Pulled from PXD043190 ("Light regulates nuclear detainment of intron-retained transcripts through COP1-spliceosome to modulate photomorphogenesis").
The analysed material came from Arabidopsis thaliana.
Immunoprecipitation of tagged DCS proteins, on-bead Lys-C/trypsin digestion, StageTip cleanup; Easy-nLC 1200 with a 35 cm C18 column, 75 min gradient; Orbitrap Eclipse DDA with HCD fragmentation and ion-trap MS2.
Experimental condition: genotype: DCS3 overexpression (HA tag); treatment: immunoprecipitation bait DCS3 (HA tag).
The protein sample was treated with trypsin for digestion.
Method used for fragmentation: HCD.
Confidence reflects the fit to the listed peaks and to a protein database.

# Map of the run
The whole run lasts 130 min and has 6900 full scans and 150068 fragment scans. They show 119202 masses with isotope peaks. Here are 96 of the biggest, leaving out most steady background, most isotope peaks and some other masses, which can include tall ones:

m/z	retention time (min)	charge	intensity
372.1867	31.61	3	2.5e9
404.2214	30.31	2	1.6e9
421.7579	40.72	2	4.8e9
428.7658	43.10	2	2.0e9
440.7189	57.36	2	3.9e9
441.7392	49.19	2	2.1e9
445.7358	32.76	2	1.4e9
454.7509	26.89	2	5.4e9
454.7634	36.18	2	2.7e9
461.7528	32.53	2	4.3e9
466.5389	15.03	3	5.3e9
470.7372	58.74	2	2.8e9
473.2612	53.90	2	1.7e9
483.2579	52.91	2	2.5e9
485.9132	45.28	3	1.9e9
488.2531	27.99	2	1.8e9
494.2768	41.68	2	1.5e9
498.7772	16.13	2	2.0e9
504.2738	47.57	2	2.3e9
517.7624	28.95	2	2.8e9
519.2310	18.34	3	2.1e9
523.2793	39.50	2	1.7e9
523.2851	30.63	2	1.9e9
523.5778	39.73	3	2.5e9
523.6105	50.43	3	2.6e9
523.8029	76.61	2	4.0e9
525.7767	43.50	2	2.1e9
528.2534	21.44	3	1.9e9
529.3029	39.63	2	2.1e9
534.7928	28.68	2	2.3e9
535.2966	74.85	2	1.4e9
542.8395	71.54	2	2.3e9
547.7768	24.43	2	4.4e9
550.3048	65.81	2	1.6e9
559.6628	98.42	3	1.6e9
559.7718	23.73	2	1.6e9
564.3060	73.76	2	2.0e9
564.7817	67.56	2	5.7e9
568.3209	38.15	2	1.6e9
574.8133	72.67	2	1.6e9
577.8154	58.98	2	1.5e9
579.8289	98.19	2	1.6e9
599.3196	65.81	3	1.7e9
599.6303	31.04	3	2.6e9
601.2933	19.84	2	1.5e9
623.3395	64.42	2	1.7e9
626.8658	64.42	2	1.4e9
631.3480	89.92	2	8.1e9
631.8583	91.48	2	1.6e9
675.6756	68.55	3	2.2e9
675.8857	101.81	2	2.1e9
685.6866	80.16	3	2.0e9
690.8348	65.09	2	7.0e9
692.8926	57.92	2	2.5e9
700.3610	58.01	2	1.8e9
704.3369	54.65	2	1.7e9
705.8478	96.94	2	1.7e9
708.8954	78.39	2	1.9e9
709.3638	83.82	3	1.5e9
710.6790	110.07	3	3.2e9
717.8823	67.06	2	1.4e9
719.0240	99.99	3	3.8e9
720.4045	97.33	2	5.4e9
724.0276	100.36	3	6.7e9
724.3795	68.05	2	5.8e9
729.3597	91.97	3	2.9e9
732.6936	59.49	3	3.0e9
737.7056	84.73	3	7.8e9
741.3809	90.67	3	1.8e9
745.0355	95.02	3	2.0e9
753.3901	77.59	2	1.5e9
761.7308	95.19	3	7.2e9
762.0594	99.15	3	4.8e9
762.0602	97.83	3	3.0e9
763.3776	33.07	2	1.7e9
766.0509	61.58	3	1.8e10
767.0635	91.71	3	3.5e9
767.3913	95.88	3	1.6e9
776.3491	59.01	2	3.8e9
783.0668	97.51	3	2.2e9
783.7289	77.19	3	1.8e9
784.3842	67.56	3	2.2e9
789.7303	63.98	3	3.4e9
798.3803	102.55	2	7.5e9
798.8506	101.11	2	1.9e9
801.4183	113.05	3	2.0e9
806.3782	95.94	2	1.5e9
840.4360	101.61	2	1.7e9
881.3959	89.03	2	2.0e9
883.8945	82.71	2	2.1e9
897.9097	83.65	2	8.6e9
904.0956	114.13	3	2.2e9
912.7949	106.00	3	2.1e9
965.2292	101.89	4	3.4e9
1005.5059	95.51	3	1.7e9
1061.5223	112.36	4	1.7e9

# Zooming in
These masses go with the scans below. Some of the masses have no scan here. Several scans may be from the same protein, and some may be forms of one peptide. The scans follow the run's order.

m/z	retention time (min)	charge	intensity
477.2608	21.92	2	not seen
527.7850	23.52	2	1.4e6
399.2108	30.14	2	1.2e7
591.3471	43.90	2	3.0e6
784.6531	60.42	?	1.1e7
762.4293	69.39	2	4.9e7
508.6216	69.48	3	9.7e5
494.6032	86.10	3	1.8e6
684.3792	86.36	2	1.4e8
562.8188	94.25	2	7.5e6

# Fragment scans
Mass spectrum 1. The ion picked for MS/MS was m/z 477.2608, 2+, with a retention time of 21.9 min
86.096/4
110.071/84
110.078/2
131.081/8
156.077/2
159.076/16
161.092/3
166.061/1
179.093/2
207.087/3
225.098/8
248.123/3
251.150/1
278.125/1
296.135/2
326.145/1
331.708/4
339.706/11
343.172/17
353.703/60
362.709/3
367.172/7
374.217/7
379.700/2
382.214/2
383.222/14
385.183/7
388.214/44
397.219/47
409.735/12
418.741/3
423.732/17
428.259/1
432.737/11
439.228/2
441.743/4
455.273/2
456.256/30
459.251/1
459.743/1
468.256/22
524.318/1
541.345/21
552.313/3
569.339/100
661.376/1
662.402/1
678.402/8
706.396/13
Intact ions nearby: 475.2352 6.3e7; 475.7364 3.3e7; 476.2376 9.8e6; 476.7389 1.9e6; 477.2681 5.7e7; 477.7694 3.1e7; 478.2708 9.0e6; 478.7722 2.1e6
Peak labels: y2 161.092 | y3 248.123 | y4 385.183 | b3 343.172 | b4 456.256 | b5 569.339 | b6 706.396 | b6++ 353.703 | b7++ 397.219 | b8++ 432.737 | y4-H2O 367.172 | b3-NH3 326.145 | b4-NH3 439.228 | b5-NH3 552.313 | b7-H2O++ 388.214 | b8-H2O++ 423.732 | a4 428.259 | a5 541.345 | a6 678.402 | parent-H2O++ 468.256 | int SA-CO 131.081 | int SA 159.076 | int HS-H2O 207.087 | int HS 225.098 | int IH 251.150 | int HSA-H2O 278.125 | int HSA 296.135 | imm. L/I 86.096 | imm. H 110.071
Hits:
* RADLIHSAA [0.99]
Protein: DExH-box ATP-dependent RNA helicase DExH12 (BRR2A, Q9SYP1) (or a close relative)

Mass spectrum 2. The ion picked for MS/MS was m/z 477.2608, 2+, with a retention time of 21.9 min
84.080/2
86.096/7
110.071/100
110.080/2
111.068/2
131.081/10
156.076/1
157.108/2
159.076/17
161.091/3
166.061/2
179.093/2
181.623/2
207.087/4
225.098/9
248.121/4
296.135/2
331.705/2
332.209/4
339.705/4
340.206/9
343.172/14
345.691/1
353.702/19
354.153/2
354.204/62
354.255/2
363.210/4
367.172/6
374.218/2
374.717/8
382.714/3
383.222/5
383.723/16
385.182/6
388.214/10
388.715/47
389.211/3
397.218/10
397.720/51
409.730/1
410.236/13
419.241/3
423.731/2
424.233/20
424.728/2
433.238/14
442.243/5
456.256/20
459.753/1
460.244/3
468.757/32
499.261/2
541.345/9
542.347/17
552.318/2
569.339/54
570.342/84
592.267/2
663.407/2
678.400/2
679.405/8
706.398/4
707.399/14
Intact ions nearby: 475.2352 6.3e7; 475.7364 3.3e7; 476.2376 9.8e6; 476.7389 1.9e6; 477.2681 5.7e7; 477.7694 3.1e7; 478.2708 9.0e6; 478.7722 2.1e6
Same precursor as scan 1 and at about the same time. Shared peaks include scan 1's b4, b5, b6, b6++, b7++, y2, y3 and y4.
Peak labels: y2 161.091 | y3 248.121 | y4 385.182 | b3 343.172 | b4 456.256 | b5 569.339 | b6 706.398 | b6++ 353.702 | b7++ 397.218 | y4-H2O 367.172 | b5-NH3 552.318 | b7-H2O++ 388.214 | b8-H2O++ 423.731 | a5 541.345 | a6 678.400 | int HSA 296.135 | imm. L/I 86.096 | imm. H 110.071
Hits:
* RADLIHSAA [0.98]
Protein: DExH-box ATP-dependent RNA helicase DExH12 (BRR2A, Q9SYP1) (or a close relative)

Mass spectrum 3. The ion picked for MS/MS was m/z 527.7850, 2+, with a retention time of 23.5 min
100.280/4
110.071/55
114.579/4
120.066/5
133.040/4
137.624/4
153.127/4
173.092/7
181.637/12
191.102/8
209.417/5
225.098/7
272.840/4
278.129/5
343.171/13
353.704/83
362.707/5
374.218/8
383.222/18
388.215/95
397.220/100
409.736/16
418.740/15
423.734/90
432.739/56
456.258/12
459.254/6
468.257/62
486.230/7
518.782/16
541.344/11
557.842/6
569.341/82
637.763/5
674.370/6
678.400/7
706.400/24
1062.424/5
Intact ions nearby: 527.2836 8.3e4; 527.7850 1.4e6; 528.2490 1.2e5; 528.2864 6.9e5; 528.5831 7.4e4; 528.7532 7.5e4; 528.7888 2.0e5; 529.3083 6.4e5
Relative to scan 1, the neutral mass is about 101.05 Da heavier. Shared peaks include that scan's b3, b4, b5, b6, b6++, b7++ and b8++. Moved by the same mass: that scan's y4 to 486.230 (y5 here).
Peak labels: y1 120.066 | y2 191.102 | y5 486.230 | b3 343.171 | b4 456.258 | b5 569.341 | b6 706.400 | b6++ 353.704 | b7++ 397.220 | b8++ 432.739 | b9++ 468.257 | y2-H2O 173.092 | b7-H2O++ 388.215 | b8-H2O++ 423.734 | b9-H2O++ 459.254 | a5 541.344 | a6 678.400 | parent-H2O++ 518.782 | int HS 225.098 | imm. H 110.071
Hits:
* RADLIHSAAT [0.99]
Protein: DExH-box ATP-dependent RNA helicase DExH12 (BRR2A, Q9SYP1) (or a close relative)

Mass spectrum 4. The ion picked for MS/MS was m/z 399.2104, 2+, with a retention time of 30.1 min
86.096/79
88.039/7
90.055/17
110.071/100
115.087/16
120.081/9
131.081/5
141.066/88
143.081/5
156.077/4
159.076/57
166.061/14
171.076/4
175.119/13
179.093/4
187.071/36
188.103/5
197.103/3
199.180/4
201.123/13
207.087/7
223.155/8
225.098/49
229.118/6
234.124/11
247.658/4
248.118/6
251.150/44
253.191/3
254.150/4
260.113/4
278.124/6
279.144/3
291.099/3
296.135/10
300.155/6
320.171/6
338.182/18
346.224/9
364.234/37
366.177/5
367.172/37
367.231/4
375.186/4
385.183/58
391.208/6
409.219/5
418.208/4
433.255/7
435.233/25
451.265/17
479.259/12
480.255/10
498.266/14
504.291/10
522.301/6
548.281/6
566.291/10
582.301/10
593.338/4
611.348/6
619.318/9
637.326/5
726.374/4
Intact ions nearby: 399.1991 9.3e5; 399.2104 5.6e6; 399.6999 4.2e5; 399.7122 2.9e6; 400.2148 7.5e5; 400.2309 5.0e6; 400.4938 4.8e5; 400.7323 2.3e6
Compared with scan 1, this peptide measures about 156.10 Da lighter. Recurring here: scan 1's y4. Shifted by that mass: that scan's b3 to 187.071 (b2 here), b4 to 300.155 (b3 here).
Peak labels: y1 90.055 | y4 385.183 | y5 498.266 | y6 611.348 | y7 726.374 | b2 187.071 | b3 300.155 | b6 637.326 | y2-H2O 143.081 | y4-H2O 367.172 | y5-H2O 480.255 | y6-H2O 593.338 | b6-H2O 619.318 | a2 159.076 | int HS-CO 197.103 | int DL-CO 201.123 | int HS-H2O 207.087 | int IH-CO 223.155 | int HS 225.098 | int DL 229.118 | int IH 251.150 | int HSA-H2O 278.124 | int HSA 296.135 | int IHS-H2O 320.171 | int IHS 338.182 | int LIH 364.234 | int IHSA 409.219 | int LIHS 451.265 | int DLIH 479.259 | imm. L/I 86.096 | imm. D 88.039 | imm. H 110.071
Hits:
* ADLIHSAA [0.99]
Protein: DExH-box ATP-dependent RNA helicase DExH12 (BRR2A, Q9SYP1) (or a close relative)

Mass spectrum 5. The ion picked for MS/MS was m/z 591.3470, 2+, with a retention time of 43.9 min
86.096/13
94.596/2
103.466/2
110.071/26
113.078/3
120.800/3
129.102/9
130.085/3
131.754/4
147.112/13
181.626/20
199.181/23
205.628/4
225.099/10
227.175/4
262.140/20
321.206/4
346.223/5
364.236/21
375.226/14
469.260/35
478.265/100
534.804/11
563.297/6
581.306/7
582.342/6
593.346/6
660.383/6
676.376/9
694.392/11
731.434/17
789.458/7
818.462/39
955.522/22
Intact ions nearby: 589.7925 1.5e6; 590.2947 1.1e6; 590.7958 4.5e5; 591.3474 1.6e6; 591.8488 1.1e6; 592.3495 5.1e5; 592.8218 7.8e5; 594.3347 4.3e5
Peak labels: y1 147.112 | y2 262.140 | y3 375.226 | y6 660.383 | y7 731.434 | y8 818.462 | y9 955.522 | y9++ 478.265 | y10++ 534.804 | b2 227.175 | b3 364.236 | b6 593.346 | b7 694.392 | y1-H2O 129.102 | y1-NH3 130.085 | y9-H2O++ 469.260 | b3-H2O 346.223 | b7-H2O 676.376 | b8-H2O 789.458 | a2 199.181 | parent-H2O++ 582.342 | int HS 225.099 | imm. L/I 86.096 | imm. H 110.071
Hits:
* LIHSAATILDK [0.99]
Protein: DExH-box ATP-dependent RNA helicase DExH12 (BRR2A, Q9SYP1) (or a close relative)

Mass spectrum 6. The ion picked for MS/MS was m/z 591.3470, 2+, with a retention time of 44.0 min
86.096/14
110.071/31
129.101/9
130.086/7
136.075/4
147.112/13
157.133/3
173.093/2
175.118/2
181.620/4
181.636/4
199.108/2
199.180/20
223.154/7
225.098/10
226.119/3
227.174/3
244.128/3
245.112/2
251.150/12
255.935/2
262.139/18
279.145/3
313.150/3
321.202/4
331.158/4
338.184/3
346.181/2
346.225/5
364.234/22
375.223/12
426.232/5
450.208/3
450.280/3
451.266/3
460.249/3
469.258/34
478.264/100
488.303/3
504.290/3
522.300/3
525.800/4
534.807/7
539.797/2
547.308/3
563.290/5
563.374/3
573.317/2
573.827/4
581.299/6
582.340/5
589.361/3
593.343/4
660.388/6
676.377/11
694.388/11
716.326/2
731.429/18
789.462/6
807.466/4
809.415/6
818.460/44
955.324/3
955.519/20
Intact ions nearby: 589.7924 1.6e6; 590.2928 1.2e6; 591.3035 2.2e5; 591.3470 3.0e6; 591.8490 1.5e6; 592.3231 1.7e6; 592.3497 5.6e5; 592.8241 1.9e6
Same precursor as scan 5 and at about the same time. Recurring here: that scan's y2, y3, y6, y7, y8, y9, y9++ and y10++.
Peak labels: y1 147.112 | y2 262.139 | y3 375.223 | y4 488.303 | y5 589.361 | y6 660.388 | y7 731.429 | y8 818.460 | y9 955.519 | y9++ 478.264 | y10++ 534.807 | b2 227.174 | b3 364.234 | b4 451.266 | b5 522.300 | b6 593.343 | b7 694.388 | b8 807.466 | y1-H2O 129.101 | y1-NH3 130.086 | y2-H2O 244.128 | y2-NH3 245.112 | y9-H2O++ 469.258 | y10-H2O++ 525.800 | b3-H2O 346.225 | b5-H2O 504.290 | b7-H2O 676.377 | b8-H2O 789.462 | a2 199.180 | parent-H2O++ 582.340 | int AT 173.093 | int IH-CO 223.154 | int HS 225.098 | int IH 251.150 | int IHS 338.184 | imm. L/I 86.096 | imm. H 110.071
Hits:
* LIHSAATILDK [0.99]
Protein: DExH-box ATP-dependent RNA helicase DExH12 (BRR2A, Q9SYP1) (or a close relative)

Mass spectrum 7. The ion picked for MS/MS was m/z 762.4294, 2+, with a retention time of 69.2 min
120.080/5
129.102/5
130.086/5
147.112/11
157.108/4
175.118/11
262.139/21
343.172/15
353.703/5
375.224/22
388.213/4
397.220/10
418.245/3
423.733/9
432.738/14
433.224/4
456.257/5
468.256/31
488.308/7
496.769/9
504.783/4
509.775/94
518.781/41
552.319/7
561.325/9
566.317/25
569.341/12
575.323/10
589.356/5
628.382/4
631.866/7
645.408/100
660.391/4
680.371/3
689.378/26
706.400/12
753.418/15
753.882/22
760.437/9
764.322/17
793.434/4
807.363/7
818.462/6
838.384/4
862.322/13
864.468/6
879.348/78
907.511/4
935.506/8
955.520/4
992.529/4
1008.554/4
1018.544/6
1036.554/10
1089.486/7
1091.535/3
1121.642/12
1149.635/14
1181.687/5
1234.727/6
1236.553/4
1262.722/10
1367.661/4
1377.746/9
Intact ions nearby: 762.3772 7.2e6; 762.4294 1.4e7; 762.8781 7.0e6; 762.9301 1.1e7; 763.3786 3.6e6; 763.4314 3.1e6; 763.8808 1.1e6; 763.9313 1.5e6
Compared with scan 5, the neutral mass is about 342.16 Da heavier. Shared peaks include that scan's y1, y2, y3, y6, y8 and y9. Moved by the same mass: that scan's b2 to 569.341 (b5 here), b3 to 706.400 (b6 here), b6 to 935.506 (b9 here), b7 to 1036.554 (b10 here).
Peak labels: y1 147.112 | y2 262.139 | y3 375.224 | y4 488.308 | y5 589.356 | y6 660.391 | y8 818.462 | y9 955.520 | y11 1181.687 | b3 343.172 | b4 456.257 | b5 569.341 | b6 706.400 | b7 793.434 | b7++ 397.220 | b8 864.468 | b8++ 432.738 | b9 935.506 | b9++ 468.256 | b10 1036.554 | b10++ 518.781 | b11 1149.635 | b11++ 575.323 | b12 1262.722 | b12++ 631.866 | b13 1377.746 | b13++ 689.378 | y1-H2O 129.102 | y1-NH3 130.086 | b5-NH3 552.319 | b7-H2O++ 388.213 | b8-H2O++ 423.733 | b10-H2O 1018.544 | b10-H2O++ 509.775 | b11-H2O++ 566.317 | b13-H2O++ 680.371 | a9 907.511 | a10 1008.554 | a11 1121.642 | a12 1234.727 | parent-H2O++ 753.418
Hits:
* RADLIHSAATILDK [0.99]
Protein: DExH-box ATP-dependent RNA helicase DExH12 (BRR2A, Q9SYP1) (or a close relative)
Probably mixed in: RFESEDDPLFLR, charge 2, m/z 762.38; its peaks: y1 175.118 | y5 645.408 | y6 760.437 | b6 764.322 | b7 879.348 | b9 1089.486 | y9 1091.535 | b10 1236.553

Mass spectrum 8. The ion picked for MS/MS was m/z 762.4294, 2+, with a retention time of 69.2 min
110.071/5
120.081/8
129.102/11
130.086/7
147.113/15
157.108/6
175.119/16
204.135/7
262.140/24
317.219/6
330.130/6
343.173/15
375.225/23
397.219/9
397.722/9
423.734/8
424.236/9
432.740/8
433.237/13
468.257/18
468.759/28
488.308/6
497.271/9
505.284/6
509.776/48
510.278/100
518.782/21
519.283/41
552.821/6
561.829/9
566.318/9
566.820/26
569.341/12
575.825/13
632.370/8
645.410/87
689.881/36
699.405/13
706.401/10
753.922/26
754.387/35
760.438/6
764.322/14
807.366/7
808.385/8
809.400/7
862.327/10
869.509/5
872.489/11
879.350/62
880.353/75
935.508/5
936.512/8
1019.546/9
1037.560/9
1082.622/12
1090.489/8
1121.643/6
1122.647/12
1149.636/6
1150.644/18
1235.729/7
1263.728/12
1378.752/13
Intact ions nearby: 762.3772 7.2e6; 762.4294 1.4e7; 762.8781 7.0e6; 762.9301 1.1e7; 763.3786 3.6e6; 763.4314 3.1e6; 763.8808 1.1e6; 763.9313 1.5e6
Same precursor as scan 7 and at about the same time. Recurring here: scan 7's b9, b9++, b10++, b11, y1, y2, y3 and y4.
Peak labels: y1 147.113 | y2 262.140 | y3 375.225 | y4 488.308 | b3 343.173 | b5 569.341 | b6 706.401 | b7++ 397.219 | b8++ 432.740 | b9 935.508 | b9++ 468.257 | b10++ 518.782 | b11 1149.636 | y1-H2O 129.102 | y1-NH3 130.086 | b8-H2O++ 423.734 | b10-H2O++ 509.776 | b11-H2O++ 566.318 | a11 1121.643 | parent-NH3++ 753.922 | imm. H 110.071 | b7++ iso1 397.722
Hits:
* RADLIHSAATILDK [0.99]
Protein: DExH-box ATP-dependent RNA helicase DExH12 (BRR2A, Q9SYP1) (or a close relative)
Probably mixed in: RFESEDDPLFLR, charge 2, m/z 762.38; its peaks: y1 175.119 | y5 645.410 | y6 760.438 | b6 764.322 | b7 879.350

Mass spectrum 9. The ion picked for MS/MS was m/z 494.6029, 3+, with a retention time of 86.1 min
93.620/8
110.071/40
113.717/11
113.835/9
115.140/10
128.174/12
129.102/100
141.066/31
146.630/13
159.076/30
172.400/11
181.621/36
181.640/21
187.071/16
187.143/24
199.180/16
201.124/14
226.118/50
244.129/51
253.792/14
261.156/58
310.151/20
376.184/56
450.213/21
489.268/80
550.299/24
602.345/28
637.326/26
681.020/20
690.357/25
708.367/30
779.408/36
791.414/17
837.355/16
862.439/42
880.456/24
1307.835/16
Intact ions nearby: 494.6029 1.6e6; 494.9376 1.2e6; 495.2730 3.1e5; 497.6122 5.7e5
Peak labels: y2 261.156 | y3 376.184 | y4 489.268 | y5 602.345 | b2 187.071 | b5 550.299 | b6 637.326 | b7 708.367 | b8 779.408 | b9 880.456 | y2-NH3 244.129 | b7-H2O 690.357 | b9-H2O 862.439 | a2 159.076 | imm. H 110.071
Hits:
* ADLIHSAATILDKN [0.99]
Protein: DExH-box ATP-dependent RNA helicase DExH12 (BRR2A, Q9SYP1) (or a close relative)

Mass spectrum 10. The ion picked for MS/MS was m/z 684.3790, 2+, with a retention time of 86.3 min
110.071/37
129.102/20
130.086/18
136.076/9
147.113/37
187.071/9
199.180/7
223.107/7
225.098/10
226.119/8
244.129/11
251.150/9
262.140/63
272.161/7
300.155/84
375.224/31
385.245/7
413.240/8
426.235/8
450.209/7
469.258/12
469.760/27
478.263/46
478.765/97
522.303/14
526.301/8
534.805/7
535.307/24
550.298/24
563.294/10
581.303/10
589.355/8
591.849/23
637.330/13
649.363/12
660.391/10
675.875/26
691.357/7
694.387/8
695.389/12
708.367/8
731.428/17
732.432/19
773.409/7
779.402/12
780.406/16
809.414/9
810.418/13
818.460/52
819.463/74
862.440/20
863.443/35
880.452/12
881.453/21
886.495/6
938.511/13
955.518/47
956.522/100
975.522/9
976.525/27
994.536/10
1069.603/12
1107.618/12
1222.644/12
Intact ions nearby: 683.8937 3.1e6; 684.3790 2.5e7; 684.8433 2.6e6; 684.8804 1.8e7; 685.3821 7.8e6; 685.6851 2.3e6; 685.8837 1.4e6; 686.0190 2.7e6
Compared with scan 9, this peptide measures about 114.04 Da lighter. Shared peaks include that scan's b2, b5, b6, b7, b8 and b9. Shifted by that mass: that scan's y2 to 147.113 (y1 here), y3 to 262.140 (y2 here), y4 to 375.224 (y3 here).
Peak labels: y1 147.113 | y2 262.140 | y3 375.224 | y5 589.355 | y6 660.391 | y7 731.428 | y8 818.460 | y9 955.518 | y9++ 478.263 | y10++ 534.805 | b2 187.071 | b3 300.155 | b4 413.240 | b5 550.298 | b6 637.330 | b7 708.367 | b8 779.402 | b9 880.452 | y1-H2O 129.102 | y1-NH3 130.086 | y2-H2O 244.129 | y9-H2O++ 469.258 | b9-H2O 862.440 | b10-H2O 975.522 | a3 272.161 | a4 385.245 | a5 522.303 | int HS 225.098 | int IH 251.150 | imm. H 110.071
Hits:
* ADLIHSAATILDK [0.99]
Protein: DExH-box ATP-dependent RNA helicase DExH12 (BRR2A, Q9SYP1) (or a close relative)

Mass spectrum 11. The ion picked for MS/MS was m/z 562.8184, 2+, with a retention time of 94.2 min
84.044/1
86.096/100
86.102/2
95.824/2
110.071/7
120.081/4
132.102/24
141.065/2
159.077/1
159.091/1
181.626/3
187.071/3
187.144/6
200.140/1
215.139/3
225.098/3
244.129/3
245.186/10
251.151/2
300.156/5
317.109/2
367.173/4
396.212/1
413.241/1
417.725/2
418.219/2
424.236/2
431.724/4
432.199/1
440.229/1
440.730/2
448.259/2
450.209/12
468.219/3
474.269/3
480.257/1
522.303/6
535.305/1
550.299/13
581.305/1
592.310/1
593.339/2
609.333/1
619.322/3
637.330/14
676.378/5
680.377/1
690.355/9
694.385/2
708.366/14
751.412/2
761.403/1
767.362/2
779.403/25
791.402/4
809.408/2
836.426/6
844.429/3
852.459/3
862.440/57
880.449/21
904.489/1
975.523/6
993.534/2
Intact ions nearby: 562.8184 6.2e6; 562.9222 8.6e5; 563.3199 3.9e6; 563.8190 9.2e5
Against scan 10, the neutral mass is about 243.12 Da lighter. Shared peaks include that scan's b2, b3, b4, b5, b6, b7, b8 and b9. Shifted by that mass: scan 10's y3 to 132.102 (y1 here).
Peak labels: y1 132.102 | y2 245.186 | b2 187.071 | b3 300.156 | b4 413.241 | b5 550.299 | b6 637.330 | b7 708.366 | b8 779.403 | b9 880.449 | b9++ 440.730 | b10 993.534 | y7-H2O 694.385 | b6-H2O 619.322 | b7-H2O 690.355 | b9-H2O 862.440 | b9-H2O++ 431.724 | b10-H2O 975.523 | a2 159.077 | a5 522.303 | a6 609.333 | a8 751.412 | a9 852.459 | int TI-CO 187.144 | int TI 215.139 | int HS 225.098 | int AAT 244.129 | int IH 251.151 | int HSAA 367.173 | imm. L/I 86.096 | imm. H 110.071
Hits:
* ADLIHSAATIL [0.99]
Protein: DExH-box ATP-dependent RNA helicase DExH12 (BRR2A, Q9SYP1) (or a close relative)

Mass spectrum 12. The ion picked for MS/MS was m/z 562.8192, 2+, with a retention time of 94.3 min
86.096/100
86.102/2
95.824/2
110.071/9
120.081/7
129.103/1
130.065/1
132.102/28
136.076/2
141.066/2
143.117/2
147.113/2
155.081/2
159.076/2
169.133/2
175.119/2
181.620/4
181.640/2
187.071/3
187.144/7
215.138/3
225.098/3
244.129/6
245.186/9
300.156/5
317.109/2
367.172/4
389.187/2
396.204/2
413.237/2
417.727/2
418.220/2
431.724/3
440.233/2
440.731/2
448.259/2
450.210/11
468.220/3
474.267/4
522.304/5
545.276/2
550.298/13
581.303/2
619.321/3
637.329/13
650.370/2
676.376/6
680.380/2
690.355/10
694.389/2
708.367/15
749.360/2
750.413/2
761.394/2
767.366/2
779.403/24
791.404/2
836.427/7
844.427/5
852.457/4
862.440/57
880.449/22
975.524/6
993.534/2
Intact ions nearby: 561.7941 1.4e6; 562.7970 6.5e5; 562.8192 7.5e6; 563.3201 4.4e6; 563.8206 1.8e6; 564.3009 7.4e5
The same precursor as scan 11 and at about the same time. Recurring here: that scan's b6, b7, b8, b9, b9++, b10, y1 and y2.
Peak labels: y1 132.102 | y2 245.186 | b2 187.071 | b3 300.156 | b4 413.237 | b5 550.298 | b6 637.329 | b7 708.367 | b8 779.403 | b9 880.449 | b9++ 440.731 | b10 993.534 | y7-H2O 694.389 | b6-H2O 619.321 | b7-H2O 690.355 | b8-H2O 761.394 | b9-H2O 862.440 | b9-H2O++ 431.724 | b10-H2O 975.524 | a2 159.076 | a5 522.304 | a9 852.457 | int TI-CO 187.144 | int TI 215.138 | int HS 225.098 | int AAT 244.129 | int HSAA 367.172 | imm. L/I 86.096 | imm. H 110.071
Hits:
* ADLIHSAATIL [0.99]
Protein: DExH-box ATP-dependent RNA helicase DExH12 (BRR2A, Q9SYP1) (or a close relative)

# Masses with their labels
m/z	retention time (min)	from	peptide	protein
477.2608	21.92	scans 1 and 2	RADLIHSAA	BRR2A (or a close relative)
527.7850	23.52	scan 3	RADLIHSAAT	BRR2A (or a close relative)
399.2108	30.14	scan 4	ADLIHSAA	BRR2A (or a close relative)
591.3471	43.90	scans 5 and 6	LIHSAATILDK	BRR2A (or a close relative)
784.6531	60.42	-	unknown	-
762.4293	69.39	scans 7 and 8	RADLIHSAATILDK	BRR2A (or a close relative)
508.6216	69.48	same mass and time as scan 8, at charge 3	RADLIHSAATILDK	BRR2A (or a close relative)
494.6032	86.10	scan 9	ADLIHSAATILDKN	BRR2A (or a close relative)
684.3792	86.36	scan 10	ADLIHSAATILDK	BRR2A (or a close relative)
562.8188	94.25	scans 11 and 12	ADLIHSAATIL	BRR2A (or a close relative)

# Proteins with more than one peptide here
- Scans 1, 2, 3, 4, 5, 6, 7, 8, 9, 10, 11 and 12: 8 peptides of DExH-box ATP-dependent RNA helicase DExH12 (BRR2A, Q9SYP1). These scans cover residues 977-991 of its 2171 residues. Each could also come from a close relative.